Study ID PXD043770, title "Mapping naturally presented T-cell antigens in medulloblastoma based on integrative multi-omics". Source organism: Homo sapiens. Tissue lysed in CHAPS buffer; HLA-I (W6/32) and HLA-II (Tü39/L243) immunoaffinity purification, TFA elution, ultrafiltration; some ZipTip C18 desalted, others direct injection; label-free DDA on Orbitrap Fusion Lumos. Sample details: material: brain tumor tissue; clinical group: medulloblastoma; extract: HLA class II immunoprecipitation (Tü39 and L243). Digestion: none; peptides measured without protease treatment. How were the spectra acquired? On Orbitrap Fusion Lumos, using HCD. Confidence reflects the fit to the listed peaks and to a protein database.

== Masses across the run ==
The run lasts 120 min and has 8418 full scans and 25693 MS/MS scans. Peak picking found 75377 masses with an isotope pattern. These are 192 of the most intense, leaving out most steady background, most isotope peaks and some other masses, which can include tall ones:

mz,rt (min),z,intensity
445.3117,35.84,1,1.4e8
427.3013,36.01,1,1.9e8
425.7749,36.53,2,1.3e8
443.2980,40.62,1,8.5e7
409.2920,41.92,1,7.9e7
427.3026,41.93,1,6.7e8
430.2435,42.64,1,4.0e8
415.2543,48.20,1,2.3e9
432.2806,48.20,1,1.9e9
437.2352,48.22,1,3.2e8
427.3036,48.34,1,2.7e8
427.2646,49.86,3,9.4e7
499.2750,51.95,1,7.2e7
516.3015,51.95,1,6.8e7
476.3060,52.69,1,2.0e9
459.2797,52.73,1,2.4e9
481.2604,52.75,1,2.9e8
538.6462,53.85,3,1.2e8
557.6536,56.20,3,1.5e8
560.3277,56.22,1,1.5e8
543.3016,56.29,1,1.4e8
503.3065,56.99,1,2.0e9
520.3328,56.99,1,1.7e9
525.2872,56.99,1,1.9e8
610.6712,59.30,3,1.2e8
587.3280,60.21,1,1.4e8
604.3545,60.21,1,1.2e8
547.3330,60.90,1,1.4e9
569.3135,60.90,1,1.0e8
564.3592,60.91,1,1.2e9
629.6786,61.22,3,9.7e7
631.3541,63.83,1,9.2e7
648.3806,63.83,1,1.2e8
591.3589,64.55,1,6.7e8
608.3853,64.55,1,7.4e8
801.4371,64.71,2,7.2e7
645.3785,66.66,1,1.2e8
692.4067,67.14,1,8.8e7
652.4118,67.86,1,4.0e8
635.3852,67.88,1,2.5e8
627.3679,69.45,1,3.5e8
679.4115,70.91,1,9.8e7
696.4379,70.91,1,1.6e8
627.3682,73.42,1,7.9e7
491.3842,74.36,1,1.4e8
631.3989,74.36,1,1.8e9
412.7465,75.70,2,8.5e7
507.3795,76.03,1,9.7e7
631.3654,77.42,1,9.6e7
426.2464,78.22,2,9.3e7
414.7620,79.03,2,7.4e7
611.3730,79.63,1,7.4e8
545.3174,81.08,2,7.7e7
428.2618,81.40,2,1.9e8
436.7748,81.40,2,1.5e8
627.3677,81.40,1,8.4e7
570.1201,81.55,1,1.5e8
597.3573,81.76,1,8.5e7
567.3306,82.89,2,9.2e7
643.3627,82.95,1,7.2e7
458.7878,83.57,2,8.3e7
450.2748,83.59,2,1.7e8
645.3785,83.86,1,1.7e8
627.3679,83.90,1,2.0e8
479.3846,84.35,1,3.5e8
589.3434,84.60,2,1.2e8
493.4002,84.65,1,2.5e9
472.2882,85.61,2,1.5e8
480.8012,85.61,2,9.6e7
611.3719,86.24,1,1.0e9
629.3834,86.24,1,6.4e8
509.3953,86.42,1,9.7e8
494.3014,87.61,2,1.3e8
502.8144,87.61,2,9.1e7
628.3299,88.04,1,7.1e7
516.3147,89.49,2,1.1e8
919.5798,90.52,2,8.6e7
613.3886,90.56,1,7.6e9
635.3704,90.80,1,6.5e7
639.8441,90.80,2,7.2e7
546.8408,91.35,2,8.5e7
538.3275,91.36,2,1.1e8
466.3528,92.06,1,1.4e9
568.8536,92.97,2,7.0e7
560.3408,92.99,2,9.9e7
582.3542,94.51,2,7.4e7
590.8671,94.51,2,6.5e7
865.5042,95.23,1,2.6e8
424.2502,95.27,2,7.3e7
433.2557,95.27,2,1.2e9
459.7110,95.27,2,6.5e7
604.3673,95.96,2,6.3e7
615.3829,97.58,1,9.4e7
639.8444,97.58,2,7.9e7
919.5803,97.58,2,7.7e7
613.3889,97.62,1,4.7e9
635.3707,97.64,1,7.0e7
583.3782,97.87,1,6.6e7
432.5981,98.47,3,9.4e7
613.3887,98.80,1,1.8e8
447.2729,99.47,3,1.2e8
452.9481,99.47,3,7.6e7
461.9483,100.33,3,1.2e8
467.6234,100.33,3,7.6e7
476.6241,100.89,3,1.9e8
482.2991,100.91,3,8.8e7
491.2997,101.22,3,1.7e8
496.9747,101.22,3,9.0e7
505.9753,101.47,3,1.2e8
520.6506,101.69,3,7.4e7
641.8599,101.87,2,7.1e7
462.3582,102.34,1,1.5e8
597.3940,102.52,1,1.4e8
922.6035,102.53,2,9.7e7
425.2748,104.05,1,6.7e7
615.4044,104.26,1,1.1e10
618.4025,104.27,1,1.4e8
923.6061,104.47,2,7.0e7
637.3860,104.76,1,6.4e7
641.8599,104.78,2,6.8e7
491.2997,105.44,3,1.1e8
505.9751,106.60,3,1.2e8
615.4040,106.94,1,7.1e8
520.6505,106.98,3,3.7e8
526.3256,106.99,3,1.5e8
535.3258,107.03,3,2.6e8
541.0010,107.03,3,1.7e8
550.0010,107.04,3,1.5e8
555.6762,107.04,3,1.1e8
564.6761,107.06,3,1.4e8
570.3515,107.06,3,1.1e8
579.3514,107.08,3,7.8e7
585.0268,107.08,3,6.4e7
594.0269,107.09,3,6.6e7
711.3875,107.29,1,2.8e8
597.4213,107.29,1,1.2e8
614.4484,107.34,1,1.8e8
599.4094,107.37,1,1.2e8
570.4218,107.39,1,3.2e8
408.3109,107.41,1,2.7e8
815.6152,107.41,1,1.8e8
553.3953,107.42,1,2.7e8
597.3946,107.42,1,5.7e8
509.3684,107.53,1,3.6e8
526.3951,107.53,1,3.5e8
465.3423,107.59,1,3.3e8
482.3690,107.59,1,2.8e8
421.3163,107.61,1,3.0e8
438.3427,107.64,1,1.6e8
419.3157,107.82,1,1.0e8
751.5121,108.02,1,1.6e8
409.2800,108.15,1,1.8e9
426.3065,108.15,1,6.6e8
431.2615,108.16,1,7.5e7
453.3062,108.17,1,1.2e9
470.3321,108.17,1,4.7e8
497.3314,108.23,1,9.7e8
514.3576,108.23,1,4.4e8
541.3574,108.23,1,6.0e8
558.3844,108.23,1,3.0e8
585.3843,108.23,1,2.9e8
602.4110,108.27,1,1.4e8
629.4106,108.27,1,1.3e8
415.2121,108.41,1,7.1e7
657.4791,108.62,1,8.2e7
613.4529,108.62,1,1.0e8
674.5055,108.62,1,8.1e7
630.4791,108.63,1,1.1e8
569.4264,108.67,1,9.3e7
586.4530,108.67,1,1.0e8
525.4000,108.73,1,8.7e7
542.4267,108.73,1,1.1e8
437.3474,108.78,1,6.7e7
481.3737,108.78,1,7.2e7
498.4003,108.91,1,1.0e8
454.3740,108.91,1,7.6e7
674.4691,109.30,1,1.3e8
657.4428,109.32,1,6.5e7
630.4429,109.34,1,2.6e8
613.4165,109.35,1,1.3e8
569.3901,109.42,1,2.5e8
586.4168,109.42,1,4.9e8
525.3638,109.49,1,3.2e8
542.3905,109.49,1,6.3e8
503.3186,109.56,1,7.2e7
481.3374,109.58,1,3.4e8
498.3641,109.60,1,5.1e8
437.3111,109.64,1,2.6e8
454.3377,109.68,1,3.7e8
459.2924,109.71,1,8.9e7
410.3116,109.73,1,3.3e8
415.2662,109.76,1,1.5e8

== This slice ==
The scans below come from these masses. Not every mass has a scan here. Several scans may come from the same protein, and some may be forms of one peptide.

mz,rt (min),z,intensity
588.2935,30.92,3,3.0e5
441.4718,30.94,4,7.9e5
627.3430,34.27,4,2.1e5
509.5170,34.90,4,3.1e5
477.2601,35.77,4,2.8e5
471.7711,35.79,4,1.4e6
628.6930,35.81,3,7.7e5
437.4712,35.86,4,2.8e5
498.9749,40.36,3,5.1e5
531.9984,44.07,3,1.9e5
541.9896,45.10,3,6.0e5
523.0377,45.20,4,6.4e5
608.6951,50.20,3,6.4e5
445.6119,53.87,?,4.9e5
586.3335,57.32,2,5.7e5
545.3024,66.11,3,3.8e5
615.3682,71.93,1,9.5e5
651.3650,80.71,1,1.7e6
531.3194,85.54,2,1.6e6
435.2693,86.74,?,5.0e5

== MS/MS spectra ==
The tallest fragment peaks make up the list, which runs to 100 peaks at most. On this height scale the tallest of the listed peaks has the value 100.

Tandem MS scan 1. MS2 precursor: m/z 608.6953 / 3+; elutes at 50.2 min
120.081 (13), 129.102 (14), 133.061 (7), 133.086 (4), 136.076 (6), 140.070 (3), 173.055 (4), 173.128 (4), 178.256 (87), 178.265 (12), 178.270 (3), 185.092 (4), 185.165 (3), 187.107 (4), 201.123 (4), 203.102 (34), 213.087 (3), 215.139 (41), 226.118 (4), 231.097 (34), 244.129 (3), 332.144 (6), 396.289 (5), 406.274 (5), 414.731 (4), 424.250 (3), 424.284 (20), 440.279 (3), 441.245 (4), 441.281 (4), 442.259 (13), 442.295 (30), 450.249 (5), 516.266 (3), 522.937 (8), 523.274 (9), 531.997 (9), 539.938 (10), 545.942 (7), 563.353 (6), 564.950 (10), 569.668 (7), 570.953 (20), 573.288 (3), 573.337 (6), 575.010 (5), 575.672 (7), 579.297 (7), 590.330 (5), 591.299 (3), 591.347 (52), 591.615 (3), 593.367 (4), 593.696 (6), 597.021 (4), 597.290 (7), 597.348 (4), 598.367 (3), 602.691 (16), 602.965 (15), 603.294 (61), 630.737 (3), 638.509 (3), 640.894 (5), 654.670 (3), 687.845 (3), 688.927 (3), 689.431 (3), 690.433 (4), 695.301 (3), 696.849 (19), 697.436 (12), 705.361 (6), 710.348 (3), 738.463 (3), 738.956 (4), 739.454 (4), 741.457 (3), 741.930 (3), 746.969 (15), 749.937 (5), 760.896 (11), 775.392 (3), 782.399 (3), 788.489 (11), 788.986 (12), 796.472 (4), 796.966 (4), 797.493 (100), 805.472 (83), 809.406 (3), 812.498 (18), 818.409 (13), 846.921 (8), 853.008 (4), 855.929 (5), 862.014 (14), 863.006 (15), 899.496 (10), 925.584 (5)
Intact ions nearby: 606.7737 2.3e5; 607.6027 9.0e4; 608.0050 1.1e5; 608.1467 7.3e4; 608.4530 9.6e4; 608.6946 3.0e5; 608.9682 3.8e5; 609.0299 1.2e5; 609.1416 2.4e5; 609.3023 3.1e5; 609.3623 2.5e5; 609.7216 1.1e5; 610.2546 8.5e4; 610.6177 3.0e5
Assignments: 215.14 [y2 +PV], 741.46 [y6], 812.50 [y7 +A], 925.58 [y8 +I], 640.89 [y11 2+ +RQA], 697.44 [y12 2+ +L], 746.97 [y13 2+ +V], 797.49 [y14 2+ +T], 532.00 [y14 3+], 862.01 [y15 2+ +E], 575.01 [y15 3+], 231.10 [b2 +TE], 332.14 [b3 +T], 414.73 [b7 2+], 899.50 [b8 +A], 450.25 [b8 2+], 805.47 [b14 2+], 688.93 [y12-NH3 2+], 738.46 [y13-NH3 2+], 788.49 [y14-H2O 2+], 788.99 [y14-NH3 2+], 853.01 [y15-H2O 2+], 213.09 [b2-H2O], 441.25 [b8-H2O 2+], 796.47 [b14-H2O 2+], 796.97 [b14-NH3 2+], 203.10 [a2], 602.69 [precursor-H2O 3+], 173.13 [internal TV-CO], 201.12 [internal TV], 689.43 [y12-NH3 2+ iso1]
Sequence: TETVLRQAIAERIKPV (confidence 99%)
From: Elongation factor 2 (EEF2, P13639)

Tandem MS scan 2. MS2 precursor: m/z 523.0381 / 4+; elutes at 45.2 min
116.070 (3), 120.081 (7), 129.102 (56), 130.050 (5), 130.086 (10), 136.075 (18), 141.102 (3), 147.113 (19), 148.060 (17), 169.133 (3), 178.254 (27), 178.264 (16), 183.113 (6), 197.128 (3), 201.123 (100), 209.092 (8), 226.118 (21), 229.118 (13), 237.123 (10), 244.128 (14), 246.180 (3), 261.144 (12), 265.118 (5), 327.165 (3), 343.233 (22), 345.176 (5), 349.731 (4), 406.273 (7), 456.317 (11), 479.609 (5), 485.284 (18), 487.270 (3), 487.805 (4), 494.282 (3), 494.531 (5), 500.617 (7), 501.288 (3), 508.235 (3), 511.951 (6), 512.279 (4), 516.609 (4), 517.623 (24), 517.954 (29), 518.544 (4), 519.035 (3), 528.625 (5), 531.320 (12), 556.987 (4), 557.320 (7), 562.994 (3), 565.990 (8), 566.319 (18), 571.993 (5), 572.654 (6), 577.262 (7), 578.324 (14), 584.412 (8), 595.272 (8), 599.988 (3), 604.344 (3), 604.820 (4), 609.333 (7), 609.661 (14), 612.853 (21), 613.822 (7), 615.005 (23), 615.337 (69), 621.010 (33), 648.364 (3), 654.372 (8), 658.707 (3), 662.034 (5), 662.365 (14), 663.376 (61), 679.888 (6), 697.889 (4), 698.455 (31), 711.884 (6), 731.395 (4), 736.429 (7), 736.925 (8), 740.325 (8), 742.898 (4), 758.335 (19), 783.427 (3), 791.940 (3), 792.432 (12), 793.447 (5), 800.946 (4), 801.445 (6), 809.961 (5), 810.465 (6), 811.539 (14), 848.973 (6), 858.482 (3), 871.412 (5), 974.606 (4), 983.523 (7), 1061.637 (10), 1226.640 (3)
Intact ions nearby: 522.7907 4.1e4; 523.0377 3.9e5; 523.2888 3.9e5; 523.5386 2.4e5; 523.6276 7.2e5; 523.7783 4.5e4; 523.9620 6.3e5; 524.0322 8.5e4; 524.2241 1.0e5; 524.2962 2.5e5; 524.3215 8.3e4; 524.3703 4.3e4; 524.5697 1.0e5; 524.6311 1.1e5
Assignments: 148.06 [y1 +E], 261.14 [y2 +I], 731.40 [y6], 487.27 [y8 2+ +NK], 736.43 [y12 2+], 809.96 [y13 2+ +F], 578.32 [y14 3+ +N], 621.01 [y15 3+ +Q], 658.71 [y16 3+ +L], 229.12 [b2 +DL], 494.28 [b8 2+], 130.05 [y1-H2O], 801.45 [y13-NH3 2+], 485.28 [b8-H2O 2+], 201.12 [a2], 120.08 [F immonium], 736.93 [y12 2+ iso1], 810.47 [y13 2+ iso1]
Sequence: DLQNFLKKENKNEKVIE (confidence 99%)
From: Protein S100-A9 (S100A9, P06702)

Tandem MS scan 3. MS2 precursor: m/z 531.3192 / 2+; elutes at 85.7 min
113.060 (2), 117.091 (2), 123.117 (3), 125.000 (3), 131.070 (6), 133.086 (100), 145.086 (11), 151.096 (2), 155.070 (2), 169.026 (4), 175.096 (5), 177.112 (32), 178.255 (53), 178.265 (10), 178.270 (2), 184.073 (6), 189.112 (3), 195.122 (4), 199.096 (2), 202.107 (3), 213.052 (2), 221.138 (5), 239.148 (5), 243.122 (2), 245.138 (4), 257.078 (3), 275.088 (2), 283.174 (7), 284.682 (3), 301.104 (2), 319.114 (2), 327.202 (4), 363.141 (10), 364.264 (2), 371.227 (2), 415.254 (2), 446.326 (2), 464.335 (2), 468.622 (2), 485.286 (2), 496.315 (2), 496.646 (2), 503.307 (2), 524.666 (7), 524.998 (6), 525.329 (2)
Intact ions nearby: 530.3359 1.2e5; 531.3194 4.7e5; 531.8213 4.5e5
Assignments: -
Sequence: not identified

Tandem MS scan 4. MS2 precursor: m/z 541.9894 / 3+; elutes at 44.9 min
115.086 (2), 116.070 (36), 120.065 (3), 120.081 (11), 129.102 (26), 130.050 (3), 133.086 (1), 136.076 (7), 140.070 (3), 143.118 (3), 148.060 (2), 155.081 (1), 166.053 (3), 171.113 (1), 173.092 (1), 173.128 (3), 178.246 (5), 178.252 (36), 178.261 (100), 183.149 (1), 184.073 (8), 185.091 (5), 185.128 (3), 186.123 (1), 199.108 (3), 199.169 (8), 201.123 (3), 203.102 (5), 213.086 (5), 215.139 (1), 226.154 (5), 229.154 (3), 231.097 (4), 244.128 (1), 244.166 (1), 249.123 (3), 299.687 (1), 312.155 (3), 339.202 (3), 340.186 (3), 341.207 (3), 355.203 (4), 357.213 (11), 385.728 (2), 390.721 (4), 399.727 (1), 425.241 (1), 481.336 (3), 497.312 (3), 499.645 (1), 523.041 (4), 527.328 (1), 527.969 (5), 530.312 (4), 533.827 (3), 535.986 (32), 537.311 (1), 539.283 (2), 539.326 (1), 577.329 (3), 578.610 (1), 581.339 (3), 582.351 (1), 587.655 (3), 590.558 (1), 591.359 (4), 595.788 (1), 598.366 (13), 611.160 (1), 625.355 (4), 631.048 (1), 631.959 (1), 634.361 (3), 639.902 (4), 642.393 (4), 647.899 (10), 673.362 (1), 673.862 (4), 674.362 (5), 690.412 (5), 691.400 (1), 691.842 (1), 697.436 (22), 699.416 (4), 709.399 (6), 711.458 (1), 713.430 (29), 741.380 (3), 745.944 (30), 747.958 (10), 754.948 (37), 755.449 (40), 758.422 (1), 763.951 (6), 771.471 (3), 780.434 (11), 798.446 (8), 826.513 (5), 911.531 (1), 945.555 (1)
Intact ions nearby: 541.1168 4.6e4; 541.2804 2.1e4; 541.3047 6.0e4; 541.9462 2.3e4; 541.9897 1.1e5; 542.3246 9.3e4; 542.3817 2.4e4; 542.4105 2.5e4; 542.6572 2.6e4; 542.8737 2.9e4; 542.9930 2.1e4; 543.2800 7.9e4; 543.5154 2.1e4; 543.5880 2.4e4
Assignments: 116.07 [y1 +P], 244.17 [y2 +K], 642.39 [y5 +ERI], 713.43 [y6 +A], 826.51 [y7 +I], 591.36 [y10 2+ +RQA], 647.90 [y11 2+ +L], 697.44 [y12 2+ +V], 747.96 [y13 2+ +T], 231.10 [b2 +ET], 798.45 [b7], 399.73 [b7 2+], 911.53 [b8 +I], 634.36 [b11 2+ +AER], 754.95 [b13 2+ +IK], 226.15 [y2-H2O], 582.35 [y10-H2O 2+], 213.09 [b2-H2O], 312.16 [b3-H2O], 425.24 [b4-H2O], 581.34 [b5-H2O], 709.40 [b6-H2O], 355.20 [b6-H2O 2+], 780.43 [b7-H2O], 390.72 [b7-H2O 2+], 745.94 [b13-H2O 2+], 203.10 [a2], 535.99 [precursor-H2O 3+], 173.13 [internal TV-CO], 185.13 [internal AI], 201.12 [internal TV], 527.33 [internal ERIK], 755.45 [b13 2+ iso1]
Sequence: ETVLRQAIAERIKP (confidence 99%)
From: Elongation factor 2 (EEF2, P13639)

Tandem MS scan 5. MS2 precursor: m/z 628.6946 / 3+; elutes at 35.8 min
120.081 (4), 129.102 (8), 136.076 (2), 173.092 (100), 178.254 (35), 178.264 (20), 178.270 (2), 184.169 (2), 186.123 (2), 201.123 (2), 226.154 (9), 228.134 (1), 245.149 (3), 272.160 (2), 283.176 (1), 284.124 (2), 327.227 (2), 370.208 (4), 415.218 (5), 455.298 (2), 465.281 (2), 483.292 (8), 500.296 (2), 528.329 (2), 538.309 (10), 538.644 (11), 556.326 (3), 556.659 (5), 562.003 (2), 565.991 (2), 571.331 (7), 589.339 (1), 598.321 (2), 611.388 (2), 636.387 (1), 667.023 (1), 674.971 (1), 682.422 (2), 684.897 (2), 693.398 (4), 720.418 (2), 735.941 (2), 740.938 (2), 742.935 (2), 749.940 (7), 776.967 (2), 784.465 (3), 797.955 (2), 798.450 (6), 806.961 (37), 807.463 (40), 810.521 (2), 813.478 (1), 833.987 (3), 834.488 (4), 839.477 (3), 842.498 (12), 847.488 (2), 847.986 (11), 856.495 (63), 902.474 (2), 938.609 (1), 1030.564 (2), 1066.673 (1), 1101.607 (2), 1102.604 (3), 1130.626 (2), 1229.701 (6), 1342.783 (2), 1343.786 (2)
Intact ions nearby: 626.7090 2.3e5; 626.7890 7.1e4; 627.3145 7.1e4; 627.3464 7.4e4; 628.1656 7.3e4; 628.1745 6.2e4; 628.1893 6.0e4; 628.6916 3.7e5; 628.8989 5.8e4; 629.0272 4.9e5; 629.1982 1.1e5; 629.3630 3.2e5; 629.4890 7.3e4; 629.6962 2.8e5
Assignments: 173.09 [y2 +PG], 272.16 [y3 +V], 370.21 [b4], 483.29 [b5 +I], 611.39 [b6 +K], 682.42 [b7 +A], 810.52 [b8 +K], 938.61 [b9 +K], 1066.67 [b10 +Q], 693.40 [b13 2+ +GFD], 749.94 [b14 2+ +L], 806.96 [b15 2+ +N], 856.50 [b16 2+ +V], 813.48 [y15-NH3 2+], 465.28 [b5-H2O], 740.94 [b14-H2O 2+], 797.96 [b15-H2O 2+], 798.45 [b15-NH3 2+], 847.49 [b16-H2O 2+], 847.99 [b16-NH3 2+], 455.30 [a5], 226.15 [internal PK], 228.13 [internal LN], 283.18 [internal GPK], 120.08 [F immonium], 807.46 [b15 2+ iso1]
Sequence: SGPKIKAKKQGFDLNVPG (confidence 99%)
From: Neuroblast differentiation-associated protein AHNAK (AHNAK, Q09666)

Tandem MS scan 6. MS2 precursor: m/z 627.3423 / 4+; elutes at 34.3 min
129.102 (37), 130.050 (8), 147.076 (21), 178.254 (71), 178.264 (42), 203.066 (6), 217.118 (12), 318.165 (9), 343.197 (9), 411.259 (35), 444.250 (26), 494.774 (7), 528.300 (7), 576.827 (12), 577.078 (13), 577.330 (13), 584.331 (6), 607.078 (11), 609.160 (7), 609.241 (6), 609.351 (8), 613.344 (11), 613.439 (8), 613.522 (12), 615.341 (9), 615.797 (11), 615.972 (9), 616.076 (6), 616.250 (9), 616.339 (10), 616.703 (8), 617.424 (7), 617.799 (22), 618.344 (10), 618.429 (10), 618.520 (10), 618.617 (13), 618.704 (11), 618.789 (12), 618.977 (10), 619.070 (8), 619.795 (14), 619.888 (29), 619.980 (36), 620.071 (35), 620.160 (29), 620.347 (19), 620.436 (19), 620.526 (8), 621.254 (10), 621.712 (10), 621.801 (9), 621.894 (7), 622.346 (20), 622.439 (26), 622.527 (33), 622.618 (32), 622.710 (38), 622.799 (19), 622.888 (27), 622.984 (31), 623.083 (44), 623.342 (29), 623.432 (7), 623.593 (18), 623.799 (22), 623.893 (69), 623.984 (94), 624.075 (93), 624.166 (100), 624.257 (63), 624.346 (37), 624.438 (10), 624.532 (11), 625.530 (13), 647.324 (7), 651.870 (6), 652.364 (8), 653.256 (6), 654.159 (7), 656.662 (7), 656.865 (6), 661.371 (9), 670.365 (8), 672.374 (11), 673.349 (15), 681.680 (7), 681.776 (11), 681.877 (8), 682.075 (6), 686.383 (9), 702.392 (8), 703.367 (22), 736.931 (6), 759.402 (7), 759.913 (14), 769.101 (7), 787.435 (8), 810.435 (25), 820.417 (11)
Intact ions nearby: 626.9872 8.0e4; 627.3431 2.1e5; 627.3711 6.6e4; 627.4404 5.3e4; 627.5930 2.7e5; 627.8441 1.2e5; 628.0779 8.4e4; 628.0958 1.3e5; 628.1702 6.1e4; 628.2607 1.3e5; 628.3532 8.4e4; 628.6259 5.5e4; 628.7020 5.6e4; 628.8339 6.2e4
Assignments: 147.08 [y1 +Q], 343.20 [y3 +PV], 673.35 [y6 +SDK], 820.42 [y7 +F], 703.37 [y12 2+], 759.91 [y13 2+ +L], 810.44 [y14 2+ +T], 702.39 [y19 3+], 576.83 [y21 4+ +AK], 203.07 [b2 +SD], 672.37 [b7], 759.40 [b8 +S], 444.25 [b9 2+ +K], 494.77 [b10 2+ +T], 787.44 [b22 3+], 130.05 [y1-NH3], 623.08 [precursor-NH3 4+], 577.08 [y21 4+ iso1], 577.33 [y21 4+ iso2]
Sequence: SDAKKAASKTLLEKSQFSDKPVQ (confidence 90%)
From: Chitinase domain-containing protein 1 (CHID1, Q9BWS9)

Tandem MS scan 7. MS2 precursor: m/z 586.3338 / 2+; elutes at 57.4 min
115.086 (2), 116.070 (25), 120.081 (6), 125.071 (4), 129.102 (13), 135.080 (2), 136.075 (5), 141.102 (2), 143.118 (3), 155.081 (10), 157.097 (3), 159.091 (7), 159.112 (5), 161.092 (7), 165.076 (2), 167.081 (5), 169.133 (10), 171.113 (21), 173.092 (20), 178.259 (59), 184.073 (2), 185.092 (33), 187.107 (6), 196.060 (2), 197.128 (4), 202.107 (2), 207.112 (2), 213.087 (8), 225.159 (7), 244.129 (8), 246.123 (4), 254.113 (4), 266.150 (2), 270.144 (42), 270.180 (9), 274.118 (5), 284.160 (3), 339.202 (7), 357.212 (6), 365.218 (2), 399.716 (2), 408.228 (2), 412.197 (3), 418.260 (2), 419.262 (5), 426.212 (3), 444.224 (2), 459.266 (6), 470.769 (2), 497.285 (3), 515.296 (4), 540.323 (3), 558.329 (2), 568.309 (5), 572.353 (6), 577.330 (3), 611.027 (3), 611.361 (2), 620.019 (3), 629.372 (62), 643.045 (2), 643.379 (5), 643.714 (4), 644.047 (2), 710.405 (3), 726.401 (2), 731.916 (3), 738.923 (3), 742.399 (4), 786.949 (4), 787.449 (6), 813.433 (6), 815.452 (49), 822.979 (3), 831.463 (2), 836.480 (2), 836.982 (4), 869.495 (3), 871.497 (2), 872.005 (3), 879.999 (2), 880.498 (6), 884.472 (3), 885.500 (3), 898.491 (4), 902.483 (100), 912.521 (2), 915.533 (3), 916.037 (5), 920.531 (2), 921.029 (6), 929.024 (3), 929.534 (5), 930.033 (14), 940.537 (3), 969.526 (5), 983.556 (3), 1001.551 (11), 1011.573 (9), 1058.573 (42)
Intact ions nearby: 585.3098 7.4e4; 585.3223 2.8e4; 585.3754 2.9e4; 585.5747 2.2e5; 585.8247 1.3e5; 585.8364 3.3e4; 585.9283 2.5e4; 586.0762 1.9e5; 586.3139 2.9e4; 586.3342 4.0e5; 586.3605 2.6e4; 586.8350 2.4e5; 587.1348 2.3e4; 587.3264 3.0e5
Assignments: 161.09 [y2 +AA], 459.27 [y5 +RAA], 572.35 [y6 +L], 629.37 [y7 +G], 815.45 [y8 +W], 408.23 [y8 2+], 902.48 [y9 +S], 1001.55 [y10 +V], 1058.57 [y11 +G], 171.11 [b2 +IG], 270.18 [b3 +V], 357.21 [b4 +S], 869.50 [b8], 940.54 [b9 +A], 470.77 [b9 2+], 1011.57 [b10 +A], 399.72 [y8-NH3 2+], 884.47 [y9-H2O], 339.20 [b4-H2O], 497.29 [b10-H2O 2+], 143.12 [a2], 577.33 [precursor-H2O 2+], 129.10 [internal GV-CO], 157.10 [internal GV], 159.11 [internal VS-CO], 187.11 [internal VS], 244.13 [internal GVS], 246.12 [internal SW-CO], 274.12 [internal SW], 444.22 [internal SWGL], 159.09 [W immonium]
Sequence: IGVSWGLRAAAA (confidence 99%)
From: Sortilin (SORT1, Q99523)

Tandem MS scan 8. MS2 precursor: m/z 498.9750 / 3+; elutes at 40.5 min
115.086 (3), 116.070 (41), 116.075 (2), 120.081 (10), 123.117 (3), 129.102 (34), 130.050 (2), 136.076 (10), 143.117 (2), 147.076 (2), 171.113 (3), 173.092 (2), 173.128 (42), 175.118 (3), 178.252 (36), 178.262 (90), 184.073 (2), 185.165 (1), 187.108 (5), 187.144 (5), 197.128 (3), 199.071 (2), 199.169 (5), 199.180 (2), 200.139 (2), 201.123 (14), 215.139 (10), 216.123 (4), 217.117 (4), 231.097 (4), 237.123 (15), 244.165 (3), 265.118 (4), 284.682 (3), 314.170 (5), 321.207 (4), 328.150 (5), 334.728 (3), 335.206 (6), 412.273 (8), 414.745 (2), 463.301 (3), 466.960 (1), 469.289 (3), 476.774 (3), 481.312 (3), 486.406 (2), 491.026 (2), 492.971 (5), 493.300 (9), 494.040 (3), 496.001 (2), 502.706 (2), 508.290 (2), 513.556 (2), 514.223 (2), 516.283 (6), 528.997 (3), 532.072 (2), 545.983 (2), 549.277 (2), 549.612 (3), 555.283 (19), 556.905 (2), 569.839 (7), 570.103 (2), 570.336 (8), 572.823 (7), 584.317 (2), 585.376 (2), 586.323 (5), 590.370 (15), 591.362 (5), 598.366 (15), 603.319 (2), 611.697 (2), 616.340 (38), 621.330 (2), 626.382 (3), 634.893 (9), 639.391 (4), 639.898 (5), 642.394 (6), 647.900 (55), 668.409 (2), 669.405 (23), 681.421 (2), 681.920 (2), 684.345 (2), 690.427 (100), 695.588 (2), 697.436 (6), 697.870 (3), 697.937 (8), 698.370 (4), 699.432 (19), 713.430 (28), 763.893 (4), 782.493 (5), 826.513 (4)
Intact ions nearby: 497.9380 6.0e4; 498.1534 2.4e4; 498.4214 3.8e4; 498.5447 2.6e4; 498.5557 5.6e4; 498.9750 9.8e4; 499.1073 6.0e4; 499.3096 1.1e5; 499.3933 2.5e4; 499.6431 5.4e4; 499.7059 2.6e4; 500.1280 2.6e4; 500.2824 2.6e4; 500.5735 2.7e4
Relative to scan 4, the neutral mass is about 129.04 Da lighter. Recurring here: that scan's y1, y2, y5, y6, y7, y10 2+, y11 2+ and y12 2+. Shifted by that mass, divided by the ion's charge: that scan's b7 to 669.41 (b6 here), b7 2+ to 335.21 (b6 2+ here), b8 to 782.49 (b7 here), b11 2+ to 569.84 (b10 2+ here), b13 2+ to 690.43 (b12 2+ here).
Assignments: 116.07 [y1 +P], 244.17 [y2 +K], 642.39 [y5 +ERI], 713.43 [y6 +A], 826.51 [y7 +I], 591.36 [y10 2+ +RQA], 647.90 [y11 2+ +L], 697.44 [y12 2+ +V], 201.12 [b2 +TV], 598.37 [b5 +LRQ], 669.41 [b6 +A], 335.21 [b6 2+], 782.49 [b7 +I], 569.84 [b10 2+ +AER], 626.38 [b11 2+ +I], 690.43 [b12 2+ +K], 639.39 [y11-NH3 2+], 681.42 [b12-H2O 2+], 681.92 [b12-NH3 2+], 173.13 [a2], 492.97 [precursor-H2O 3+], 493.30 [precursor-NH3 3+], 314.17 [internal IAE], 469.29 [internal LRQA], 570.34 [b10 2+ iso1], 639.90 [y11-NH3 2+ iso1], 697.94 [y12 2+ iso1]
Sequence: TVLRQAIAERIKP (confidence 99%)
From: Elongation factor 2 (EEF2, P13639)

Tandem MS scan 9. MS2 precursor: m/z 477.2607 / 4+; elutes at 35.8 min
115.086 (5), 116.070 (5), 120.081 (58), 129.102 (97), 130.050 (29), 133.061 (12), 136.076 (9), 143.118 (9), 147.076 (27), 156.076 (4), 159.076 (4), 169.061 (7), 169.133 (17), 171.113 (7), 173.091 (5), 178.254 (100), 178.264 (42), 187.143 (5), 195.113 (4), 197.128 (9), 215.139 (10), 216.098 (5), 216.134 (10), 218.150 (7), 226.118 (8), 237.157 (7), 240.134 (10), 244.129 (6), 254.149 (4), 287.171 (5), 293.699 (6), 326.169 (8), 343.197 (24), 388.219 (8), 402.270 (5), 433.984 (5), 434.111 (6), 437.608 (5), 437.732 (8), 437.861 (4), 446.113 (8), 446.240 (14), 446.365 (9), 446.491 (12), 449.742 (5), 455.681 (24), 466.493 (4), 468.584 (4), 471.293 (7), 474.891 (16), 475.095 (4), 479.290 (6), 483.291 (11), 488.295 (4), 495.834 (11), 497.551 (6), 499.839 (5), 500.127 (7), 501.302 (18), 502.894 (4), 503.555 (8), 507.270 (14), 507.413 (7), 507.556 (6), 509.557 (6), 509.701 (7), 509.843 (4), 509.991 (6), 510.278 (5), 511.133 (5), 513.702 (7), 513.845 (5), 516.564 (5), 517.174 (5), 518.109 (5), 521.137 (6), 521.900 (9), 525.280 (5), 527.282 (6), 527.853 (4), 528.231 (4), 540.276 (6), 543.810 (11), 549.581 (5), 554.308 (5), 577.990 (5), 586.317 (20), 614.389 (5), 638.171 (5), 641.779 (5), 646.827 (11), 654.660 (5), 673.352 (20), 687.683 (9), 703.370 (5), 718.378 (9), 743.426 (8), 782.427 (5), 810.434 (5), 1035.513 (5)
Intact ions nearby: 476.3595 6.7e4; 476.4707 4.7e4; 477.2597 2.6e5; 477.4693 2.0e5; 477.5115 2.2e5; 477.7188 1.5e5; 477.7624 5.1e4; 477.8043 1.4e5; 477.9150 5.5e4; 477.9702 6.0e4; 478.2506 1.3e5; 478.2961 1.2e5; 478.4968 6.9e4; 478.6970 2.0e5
Compared with scan 6, the neutral mass is about 600.33 Da lighter. Recurring here: scan 6's y1, y3, y6, y12 2+ and y14 2+. Shifted by that mass: scan 6's b8 to 159.08 (b2 here).
Assignments: 147.08 [y1 +Q], 343.20 [y3 +PV], 471.29 [y4 +K], 586.32 [y5 +D], 673.35 [y6 +S], 1035.51 [y9 +SQF], 646.83 [y11 2+ +EK], 703.37 [y12 2+ +L], 810.43 [y14 2+ +TL], 159.08 [b2 +AS], 287.17 [b3 +K], 388.22 [b4 +T], 501.30 [b5 +L], 614.39 [b6 +L], 743.43 [b7 +E], 543.81 [b10 2+ +KSQ], 718.38 [b13 2+ +FSD], 782.43 [b14 2+ +K], 130.05 [y1-NH3], 326.17 [y3-NH3], 483.29 [b5-H2O], 120.08 [F immonium]
Sequence: ASKTLLEKSQFSDKPVQ (confidence 99%)
From: Chitinase domain-containing protein 1 (CHID1, Q9BWS9)

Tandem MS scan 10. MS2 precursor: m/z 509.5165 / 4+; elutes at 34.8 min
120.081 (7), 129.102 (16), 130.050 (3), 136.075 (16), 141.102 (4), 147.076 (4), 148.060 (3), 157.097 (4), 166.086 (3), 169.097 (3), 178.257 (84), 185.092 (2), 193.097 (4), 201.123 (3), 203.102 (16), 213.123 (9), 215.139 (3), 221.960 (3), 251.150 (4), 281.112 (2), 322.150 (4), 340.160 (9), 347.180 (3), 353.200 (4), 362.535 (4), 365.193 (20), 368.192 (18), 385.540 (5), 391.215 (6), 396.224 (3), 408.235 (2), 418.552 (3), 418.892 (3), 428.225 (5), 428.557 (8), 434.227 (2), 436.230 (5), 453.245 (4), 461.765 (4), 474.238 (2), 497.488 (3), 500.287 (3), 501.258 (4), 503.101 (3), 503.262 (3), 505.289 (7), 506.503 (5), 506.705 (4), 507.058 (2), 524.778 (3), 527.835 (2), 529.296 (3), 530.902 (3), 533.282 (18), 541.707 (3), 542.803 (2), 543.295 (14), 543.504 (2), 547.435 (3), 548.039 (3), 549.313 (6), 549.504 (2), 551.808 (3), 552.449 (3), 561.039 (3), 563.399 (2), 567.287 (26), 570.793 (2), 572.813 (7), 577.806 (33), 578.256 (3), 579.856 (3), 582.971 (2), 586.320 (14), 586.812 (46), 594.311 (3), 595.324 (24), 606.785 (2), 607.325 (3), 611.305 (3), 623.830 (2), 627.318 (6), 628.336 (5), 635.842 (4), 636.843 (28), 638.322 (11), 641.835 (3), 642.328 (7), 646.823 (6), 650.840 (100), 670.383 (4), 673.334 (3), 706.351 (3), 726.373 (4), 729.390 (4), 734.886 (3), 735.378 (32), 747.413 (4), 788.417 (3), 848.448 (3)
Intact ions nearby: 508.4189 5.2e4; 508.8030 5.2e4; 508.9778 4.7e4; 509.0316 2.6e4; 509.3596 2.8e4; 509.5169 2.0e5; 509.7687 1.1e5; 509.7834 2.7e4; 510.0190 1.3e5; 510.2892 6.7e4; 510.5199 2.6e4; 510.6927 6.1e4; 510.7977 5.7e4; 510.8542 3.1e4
Assignments: 203.10 [y2 +PS], 340.16 [y3 +H], 453.25 [y4 +L], 567.29 [y5 +N], 638.32 [y6 +A], 735.38 [y7 +P], 368.19 [y7 2+], 185.09 [b2 +SP], 428.23 [b4 +SR], 461.77 [b8 2+], 543.30 [b9 2+ +Y], 362.54 [b9 3+], 586.81 [b10 2+ +S], 650.84 [b11 2+ +Q], 434.23 [b11 3+], 734.89 [b13 2+ +PA], 848.45 [b15 2+ +NL], 322.15 [y3-H2O], 577.81 [b10-H2O 2+], 641.84 [b11-H2O 2+], 642.33 [b11-NH3 2+], 726.37 [b13-NH3 2+], 157.10 [a2], 141.10 [internal PA-CO], 169.10 [internal PA], 251.15 [internal LH], 365.19 [internal NLH], 396.22 [internal PANL], 436.23 [internal ANLH], 533.28 [internal PANLH], 136.08 [Y immonium]
Sequence: SPSRLPRQYSQPANLHPS (confidence 99%)
From: UPF0606 protein KIAA1549L (KIAA1549L, Q6ZVL6)

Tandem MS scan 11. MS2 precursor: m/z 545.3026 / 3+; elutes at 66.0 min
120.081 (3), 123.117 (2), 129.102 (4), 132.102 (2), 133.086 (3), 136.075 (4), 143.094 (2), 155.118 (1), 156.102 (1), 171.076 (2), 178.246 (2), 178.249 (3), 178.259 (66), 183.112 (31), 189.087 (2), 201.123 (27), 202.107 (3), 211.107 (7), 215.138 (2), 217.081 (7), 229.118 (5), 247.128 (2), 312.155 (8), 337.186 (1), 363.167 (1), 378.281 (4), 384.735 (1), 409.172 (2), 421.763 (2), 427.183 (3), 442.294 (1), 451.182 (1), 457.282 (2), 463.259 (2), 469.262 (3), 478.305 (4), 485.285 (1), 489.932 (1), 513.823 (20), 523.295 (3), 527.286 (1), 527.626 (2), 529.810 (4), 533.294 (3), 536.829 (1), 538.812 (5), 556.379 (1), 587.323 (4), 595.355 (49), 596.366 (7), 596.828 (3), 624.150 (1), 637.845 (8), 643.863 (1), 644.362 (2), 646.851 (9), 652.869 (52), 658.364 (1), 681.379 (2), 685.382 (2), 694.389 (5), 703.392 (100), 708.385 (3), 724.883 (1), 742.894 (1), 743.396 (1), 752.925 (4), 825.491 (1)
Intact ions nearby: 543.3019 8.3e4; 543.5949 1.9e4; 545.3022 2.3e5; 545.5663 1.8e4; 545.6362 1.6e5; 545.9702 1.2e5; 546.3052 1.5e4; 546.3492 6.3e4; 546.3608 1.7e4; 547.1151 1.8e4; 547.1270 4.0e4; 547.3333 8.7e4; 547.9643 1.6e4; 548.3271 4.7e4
Assignments: 132.10 [y1 +L], 247.13 [y2 +D], 421.76 [y7 2+], 478.31 [y8 2+ +I], 513.82 [y9 2+ +A], 595.36 [y10 2+ +Y], 652.87 [y11 2+ +D], 703.39 [y12 2+ +T], 469.26 [y12 3+], 752.93 [y13 2+ +V], 229.12 [b2 +EV], 694.39 [b12 2+], 825.49 [y7-NH3], 643.86 [y11-H2O 2+], 644.36 [y11-NH3 2+], 211.11 [b2-H2O], 312.16 [b3-H2O], 427.18 [b4-H2O], 685.38 [b12-H2O 2+], 742.89 [b13-H2O 2+], 201.12 [a2], 189.09 [internal TD-CO], 217.08 [internal TD], 451.18 [internal TDYA], 136.08 [Y immonium], 743.40 [b13-H2O 2+ iso1]
Sequence: EVTDYAIARRIVDL (confidence 99%)
From: DNA replication licensing factor MCM6 (MCM6, Q14566)

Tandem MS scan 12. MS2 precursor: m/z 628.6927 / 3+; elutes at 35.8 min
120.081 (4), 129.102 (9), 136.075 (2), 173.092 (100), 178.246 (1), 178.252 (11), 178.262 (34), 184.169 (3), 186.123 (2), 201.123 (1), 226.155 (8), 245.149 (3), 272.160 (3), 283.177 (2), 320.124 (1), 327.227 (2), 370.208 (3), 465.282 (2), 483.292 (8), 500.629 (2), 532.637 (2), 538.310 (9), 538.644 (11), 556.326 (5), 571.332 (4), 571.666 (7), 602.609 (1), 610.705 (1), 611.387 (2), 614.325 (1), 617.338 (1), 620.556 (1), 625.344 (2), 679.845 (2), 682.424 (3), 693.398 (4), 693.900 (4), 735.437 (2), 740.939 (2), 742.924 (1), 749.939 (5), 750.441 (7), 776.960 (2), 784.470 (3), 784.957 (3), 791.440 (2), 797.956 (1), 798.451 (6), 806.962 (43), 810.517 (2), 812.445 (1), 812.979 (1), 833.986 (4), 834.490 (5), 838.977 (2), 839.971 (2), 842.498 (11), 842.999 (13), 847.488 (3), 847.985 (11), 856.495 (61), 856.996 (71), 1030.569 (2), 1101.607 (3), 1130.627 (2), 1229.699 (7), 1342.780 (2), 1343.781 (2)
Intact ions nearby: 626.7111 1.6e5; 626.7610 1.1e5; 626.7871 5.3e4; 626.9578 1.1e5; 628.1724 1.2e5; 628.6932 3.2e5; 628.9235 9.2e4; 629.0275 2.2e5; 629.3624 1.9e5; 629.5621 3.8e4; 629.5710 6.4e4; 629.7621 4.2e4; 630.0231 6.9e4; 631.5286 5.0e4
The same precursor as scan 5 and at about the same time. The peaks in common include scan 5's b7, b8, b13 2+, b14 2+, b15 2+, b16 2+, y2 and y3.
Assignments: 173.09 [y2 +PG], 272.16 [y3 +V], 370.21 [b4], 483.29 [b5 +I], 611.39 [b6 +K], 682.42 [b7 +A], 810.52 [b8 +K], 693.40 [b13 2+], 749.94 [b14 2+ +L], 806.96 [b15 2+ +N], 856.50 [b16 2+ +V], 812.98 [y15-H2O 2+], 465.28 [b5-H2O], 740.94 [b14-H2O 2+], 797.96 [b15-H2O 2+], 798.45 [b15-NH3 2+], 847.49 [b16-H2O 2+], 847.99 [b16-NH3 2+], 226.16 [internal PK], 283.18 [internal GPK], 320.12 [internal GFD], 120.08 [F immonium], 693.90 [b13 2+ iso1], 750.44 [b14 2+ iso1], 857.00 [b16 2+ iso1]
Sequence: SGPKIKAKKQGFDLNVPG (confidence 99%)
From: Neuroblast differentiation-associated protein AHNAK (AHNAK, Q09666)

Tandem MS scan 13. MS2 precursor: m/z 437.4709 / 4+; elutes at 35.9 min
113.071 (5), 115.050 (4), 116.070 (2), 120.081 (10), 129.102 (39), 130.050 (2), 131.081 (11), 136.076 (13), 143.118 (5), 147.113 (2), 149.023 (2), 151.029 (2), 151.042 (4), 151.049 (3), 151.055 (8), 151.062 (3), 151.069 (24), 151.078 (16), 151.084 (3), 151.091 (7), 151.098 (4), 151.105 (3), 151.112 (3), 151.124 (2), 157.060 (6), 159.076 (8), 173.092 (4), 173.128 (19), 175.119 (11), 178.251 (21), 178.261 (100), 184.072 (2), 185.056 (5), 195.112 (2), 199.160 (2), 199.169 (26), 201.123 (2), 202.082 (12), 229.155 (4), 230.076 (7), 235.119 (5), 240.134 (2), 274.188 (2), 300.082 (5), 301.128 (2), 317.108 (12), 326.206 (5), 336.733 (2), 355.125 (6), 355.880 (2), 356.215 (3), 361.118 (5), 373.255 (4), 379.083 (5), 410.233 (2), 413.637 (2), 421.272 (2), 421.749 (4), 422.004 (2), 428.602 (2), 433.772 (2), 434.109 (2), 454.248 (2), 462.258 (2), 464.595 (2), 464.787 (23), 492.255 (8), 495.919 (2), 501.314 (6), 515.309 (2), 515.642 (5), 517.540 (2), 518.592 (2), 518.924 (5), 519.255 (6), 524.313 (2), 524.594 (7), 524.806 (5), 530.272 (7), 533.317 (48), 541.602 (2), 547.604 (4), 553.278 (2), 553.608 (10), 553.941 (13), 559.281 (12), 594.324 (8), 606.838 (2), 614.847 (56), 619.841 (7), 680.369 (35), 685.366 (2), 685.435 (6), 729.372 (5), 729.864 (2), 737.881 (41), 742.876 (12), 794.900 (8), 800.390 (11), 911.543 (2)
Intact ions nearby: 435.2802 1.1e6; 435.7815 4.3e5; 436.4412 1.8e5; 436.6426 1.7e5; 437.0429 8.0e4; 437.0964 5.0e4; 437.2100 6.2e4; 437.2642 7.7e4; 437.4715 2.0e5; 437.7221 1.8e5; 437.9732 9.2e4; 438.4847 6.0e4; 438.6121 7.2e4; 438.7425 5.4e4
Assignments: 175.12 [y1 +R], 274.19 [y2 +V], 373.26 [y3 +V], 501.31 [y4 +Q], 685.44 [y6 +AL], 421.27 [y7 2+ +R], 464.79 [y8 2+ +S], 533.32 [y9 2+ +H], 355.88 [y9 3+], 614.85 [y10 2+ +Y], 410.23 [y10 3+], 680.37 [y11 2+ +M], 737.88 [y12 2+ +D], 492.26 [y12 3+], 794.90 [y13 2+ +N], 530.27 [y13 3+], 559.28 [y14 3+ +S], 159.08 [b2 +AS], 911.54 [y8-NH3], 524.31 [y9-H2O 2+], 524.81 [y9-NH3 2+], 729.37 [y12-NH3 2+], 131.08 [a2], 317.11 [internal SND], 361.12 [internal NDM], 136.08 [Y immonium]
Sequence: ASNDMYHSRALQVVR (confidence 90%)
From: Cystatin-C (CST3, P01034)

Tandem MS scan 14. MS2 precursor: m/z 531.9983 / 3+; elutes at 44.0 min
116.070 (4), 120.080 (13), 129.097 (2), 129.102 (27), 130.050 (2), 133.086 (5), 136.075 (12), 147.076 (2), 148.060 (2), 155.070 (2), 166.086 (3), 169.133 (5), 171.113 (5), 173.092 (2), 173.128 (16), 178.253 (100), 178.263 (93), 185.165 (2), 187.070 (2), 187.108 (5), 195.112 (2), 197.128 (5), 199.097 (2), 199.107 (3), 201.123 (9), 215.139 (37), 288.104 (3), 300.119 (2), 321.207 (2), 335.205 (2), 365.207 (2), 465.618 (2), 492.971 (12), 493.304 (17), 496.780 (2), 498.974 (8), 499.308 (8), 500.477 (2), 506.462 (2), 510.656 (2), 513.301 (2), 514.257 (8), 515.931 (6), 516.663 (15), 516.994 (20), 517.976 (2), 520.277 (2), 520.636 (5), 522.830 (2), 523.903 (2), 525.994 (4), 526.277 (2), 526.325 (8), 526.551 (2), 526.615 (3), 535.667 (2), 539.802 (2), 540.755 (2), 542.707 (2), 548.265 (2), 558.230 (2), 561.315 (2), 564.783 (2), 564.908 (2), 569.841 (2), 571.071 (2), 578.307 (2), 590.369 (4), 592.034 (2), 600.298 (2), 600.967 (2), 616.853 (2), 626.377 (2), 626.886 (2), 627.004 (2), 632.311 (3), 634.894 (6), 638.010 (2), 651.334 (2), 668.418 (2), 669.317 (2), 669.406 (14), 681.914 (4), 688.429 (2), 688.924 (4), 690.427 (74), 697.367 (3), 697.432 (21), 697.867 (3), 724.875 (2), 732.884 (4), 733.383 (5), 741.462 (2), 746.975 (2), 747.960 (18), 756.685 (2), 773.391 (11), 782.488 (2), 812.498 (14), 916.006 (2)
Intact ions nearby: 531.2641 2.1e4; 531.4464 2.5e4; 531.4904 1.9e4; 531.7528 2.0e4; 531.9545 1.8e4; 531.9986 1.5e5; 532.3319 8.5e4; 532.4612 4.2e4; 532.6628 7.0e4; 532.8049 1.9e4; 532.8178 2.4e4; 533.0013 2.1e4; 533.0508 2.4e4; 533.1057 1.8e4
Relative to scan 8, this peptide measures about 99.07 Da heavier. The peaks in common include that scan's b2, b6, b6 2+, b7, b10 2+, b11 2+ and b12 2+. Moved by the same mass, divided by the ion's charge: scan 8's y1 to 215.14 (y2 here), y5 to 741.46 (y6 here), y6 to 812.50 (y7 here), y11 2+ to 697.43 (y12 2+ here), y12 2+ to 746.98 (y13 2+ here).
Assignments: 215.14 [y2 +PV], 741.46 [y6], 812.50 [y7 +A], 697.43 [y12 2+], 746.98 [y13 2+ +V], 201.12 [b2 +TV], 669.41 [b6], 335.21 [b6 2+], 782.49 [b7 +I], 569.84 [b10 2+ +AER], 626.38 [b11 2+ +I], 690.43 [b12 2+ +K], 197.13 [y2-H2O], 688.43 [y12-H2O 2+], 688.92 [y12-NH3 2+], 681.91 [b12-NH3 2+], 173.13 [a2], 525.99 [precursor-H2O 3+], 526.33 [precursor-NH3 3+]
Sequence: TVLRQAIAERIKPV (confidence 98%)
From: Elongation factor 2 (EEF2, P13639)

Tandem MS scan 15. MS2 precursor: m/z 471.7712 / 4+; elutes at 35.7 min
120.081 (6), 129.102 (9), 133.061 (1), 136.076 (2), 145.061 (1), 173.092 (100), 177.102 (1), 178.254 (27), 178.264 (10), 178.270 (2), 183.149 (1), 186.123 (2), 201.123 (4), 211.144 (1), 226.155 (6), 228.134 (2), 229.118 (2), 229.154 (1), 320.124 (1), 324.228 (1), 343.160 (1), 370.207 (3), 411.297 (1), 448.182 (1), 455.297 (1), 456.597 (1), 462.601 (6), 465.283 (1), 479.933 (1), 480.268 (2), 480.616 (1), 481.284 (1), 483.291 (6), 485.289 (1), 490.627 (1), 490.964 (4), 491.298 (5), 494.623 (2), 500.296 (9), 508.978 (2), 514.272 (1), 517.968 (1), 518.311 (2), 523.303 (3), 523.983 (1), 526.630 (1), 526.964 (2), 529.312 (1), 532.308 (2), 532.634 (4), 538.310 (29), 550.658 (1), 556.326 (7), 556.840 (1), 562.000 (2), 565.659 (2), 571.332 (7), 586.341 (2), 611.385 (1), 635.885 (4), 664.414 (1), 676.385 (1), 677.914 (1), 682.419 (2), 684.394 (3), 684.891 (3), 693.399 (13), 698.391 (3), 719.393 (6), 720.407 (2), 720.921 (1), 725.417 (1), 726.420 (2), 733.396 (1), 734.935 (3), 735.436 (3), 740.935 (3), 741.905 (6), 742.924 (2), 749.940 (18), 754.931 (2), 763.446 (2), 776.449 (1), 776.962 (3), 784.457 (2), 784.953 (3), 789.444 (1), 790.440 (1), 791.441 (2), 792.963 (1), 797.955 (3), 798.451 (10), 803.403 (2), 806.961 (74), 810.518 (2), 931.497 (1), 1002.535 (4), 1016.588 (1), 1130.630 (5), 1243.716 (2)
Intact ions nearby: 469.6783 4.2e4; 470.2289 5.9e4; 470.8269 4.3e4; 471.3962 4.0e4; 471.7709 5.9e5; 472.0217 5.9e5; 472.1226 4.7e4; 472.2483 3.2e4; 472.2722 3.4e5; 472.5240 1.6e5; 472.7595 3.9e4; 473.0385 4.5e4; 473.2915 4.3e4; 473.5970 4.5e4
Same neutral mass as scan 12, at another charge and at about the same time. Shared peaks include that scan's b5, b6, b7, b8, b13 2+, b14 2+, b15 2+ and y2.
Assignments: 173.09 [y2 +PG], 145.06 [b2 +SG], 370.21 [b4 +PK], 483.29 [b5 +I], 611.39 [b6 +K], 682.42 [b7 +A], 810.52 [b8 +K], 635.89 [b12 2+], 693.40 [b13 2+ +D], 462.60 [b13 3+], 749.94 [b14 2+ +L], 500.30 [b14 3+], 806.96 [b15 2+ +N], 538.31 [b15 3+], 571.33 [b16 3+ +V], 465.28 [b5-H2O], 664.41 [b7-H2O], 684.39 [b13-H2O 2+], 684.89 [b13-NH3 2+], 740.94 [b14-H2O 2+], 797.96 [b15-H2O 2+], 798.45 [b15-NH3 2+], 455.30 [a5], 201.12 [internal DL-CO], 226.16 [internal PK], 228.13 [internal LN], 229.12 [internal DL], 320.12 [internal GFD], 343.16 [internal DLN], 448.18 [internal QGFD], 120.08 [F immonium]
Sequence: SGPKIKAKKQGFDLNVPG (confidence 99%)
From: Neuroblast differentiation-associated protein AHNAK (AHNAK, Q09666)

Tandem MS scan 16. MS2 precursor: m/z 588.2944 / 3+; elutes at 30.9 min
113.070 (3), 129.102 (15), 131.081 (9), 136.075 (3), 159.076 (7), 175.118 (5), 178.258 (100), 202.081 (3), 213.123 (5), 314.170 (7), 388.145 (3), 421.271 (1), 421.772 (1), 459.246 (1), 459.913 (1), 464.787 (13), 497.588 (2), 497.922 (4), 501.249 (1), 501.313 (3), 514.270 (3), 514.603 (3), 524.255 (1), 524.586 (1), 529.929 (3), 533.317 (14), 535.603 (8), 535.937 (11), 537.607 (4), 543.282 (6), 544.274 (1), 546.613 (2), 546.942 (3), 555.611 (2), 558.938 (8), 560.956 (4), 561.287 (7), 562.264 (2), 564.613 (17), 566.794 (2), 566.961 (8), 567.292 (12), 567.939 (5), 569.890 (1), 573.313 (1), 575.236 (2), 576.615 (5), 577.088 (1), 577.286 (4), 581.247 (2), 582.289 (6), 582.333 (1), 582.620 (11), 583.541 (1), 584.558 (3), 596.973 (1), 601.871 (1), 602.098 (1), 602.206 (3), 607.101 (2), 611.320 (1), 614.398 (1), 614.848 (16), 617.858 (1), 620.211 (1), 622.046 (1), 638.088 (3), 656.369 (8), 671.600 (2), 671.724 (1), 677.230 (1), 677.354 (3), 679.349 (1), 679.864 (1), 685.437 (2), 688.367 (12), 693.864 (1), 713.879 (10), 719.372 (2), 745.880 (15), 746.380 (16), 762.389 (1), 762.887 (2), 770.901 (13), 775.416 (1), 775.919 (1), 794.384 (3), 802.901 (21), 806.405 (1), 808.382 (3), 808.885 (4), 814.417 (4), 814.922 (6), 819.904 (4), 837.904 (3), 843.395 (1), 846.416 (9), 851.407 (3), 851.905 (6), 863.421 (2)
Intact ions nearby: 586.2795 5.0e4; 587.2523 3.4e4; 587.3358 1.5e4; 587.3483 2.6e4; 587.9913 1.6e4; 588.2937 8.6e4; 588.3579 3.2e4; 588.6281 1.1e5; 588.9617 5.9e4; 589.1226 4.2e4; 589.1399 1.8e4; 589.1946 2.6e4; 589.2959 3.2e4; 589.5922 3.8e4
Against scan 13, the neutral mass is about 16.01 Da heavier. Recurring here: scan 13's b2, y1, y4, y6, y7 2+, y8 2+, y9 2+ and y10 2+. Moved by the same mass, divided by the ion's charge: that scan's y11 2+ to 688.37, y12 2+ to 745.88, y12 3+ to 497.59, y13 2+ to 802.90, y13 3+ to 535.60.
Assignments: 175.12 [y1 +R], 501.31 [y4 +QVV], 614.40 [y5 +L], 685.44 [y6 +A], 421.27 [y7 2+ +R], 464.79 [y8 2+ +S], 533.32 [y9 2+ +H], 614.85 [y10 2+ +Y], 688.37 [y11 2+ +M[Oxidation]], 745.88 [y12 2+ +D], 497.59 [y12 3+], 802.90 [y13 2+ +N], 535.60 [y13 3+], 846.42 [y14 2+ +S], 564.61 [y14 3+], 159.08 [b2 +AS], 388.15 [b4 +ND], 575.24 [b10 2+], 656.37 [y11-CH4SO 2+], 713.88 [y12-CH4SO 2+], 770.90 [y13-CH4SO 2+], 794.38 [y13-NH3 2+], 814.42 [y14-CH4SO 2+], 837.90 [y14-NH3 2+], 131.08 [a2], 566.96 [precursor-CH4SO 3+], 582.29 [precursor-H2O 3+], 582.62 [precursor-NH3 3+], 136.08 [Y immonium], 421.77 [y7 2+ iso1], 497.92 [y12 3+ iso1], 535.94 [y13 3+ iso1], 567.29 [precursor-CH4SO 3+ iso1], 746.38 [y12 2+ iso1], 814.92 [y14-CH4SO 2+ iso1]
Sequence: ASNDM[Oxidation]YHSRALQVVR (confidence 99%)
From: Cystatin-C (CST3, P01034)

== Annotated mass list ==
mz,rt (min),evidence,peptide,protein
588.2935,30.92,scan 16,ASNDM[Oxidation]YHSRALQVVR,CST3
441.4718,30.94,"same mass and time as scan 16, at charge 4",ASNDM[Oxidation]YHSRALQVVR,CST3
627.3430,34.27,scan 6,SDAKKAASKTLLEKSQFSDKPVQ,CHID1
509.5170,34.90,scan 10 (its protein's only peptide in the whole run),SPSRLPRQYSQPANLHPS,KIAA1549L (rests on one peptide)
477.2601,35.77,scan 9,ASKTLLEKSQFSDKPVQ,CHID1
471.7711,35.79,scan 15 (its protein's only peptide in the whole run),SGPKIKAKKQGFDLNVPG,AHNAK (rests on one peptide)
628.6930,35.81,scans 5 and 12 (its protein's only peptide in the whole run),SGPKIKAKKQGFDLNVPG,AHNAK (rests on one peptide)
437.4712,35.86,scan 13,ASNDMYHSRALQVVR,CST3
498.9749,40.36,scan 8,TVLRQAIAERIKP,EEF2
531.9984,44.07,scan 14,TVLRQAIAERIKPV,EEF2
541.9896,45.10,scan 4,ETVLRQAIAERIKP,EEF2
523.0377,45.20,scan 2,DLQNFLKKENKNEKVIE,S100A9
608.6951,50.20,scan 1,TETVLRQAIAERIKPV,EEF2
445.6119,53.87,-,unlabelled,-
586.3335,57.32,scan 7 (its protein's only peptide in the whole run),IGVSWGLRAAAA,SORT1 (rests on one peptide)
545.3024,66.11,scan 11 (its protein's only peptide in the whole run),EVTDYAIARRIVDL,MCM6 (rests on one peptide)
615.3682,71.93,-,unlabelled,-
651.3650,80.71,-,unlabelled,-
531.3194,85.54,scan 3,unlabelled,-
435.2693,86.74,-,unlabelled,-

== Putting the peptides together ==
- Scans 1, 4, 8 and 14: 4 peptides of Elongation factor 2 (EEF2, P13639). These scans cover residues 139-154 of its 858 residues.
- Scans 6 and 9: 2 peptides of Chitinase domain-containing protein 1 (CHID1, Q9BWS9). These scans cover residues 24-46 of its 393 residues.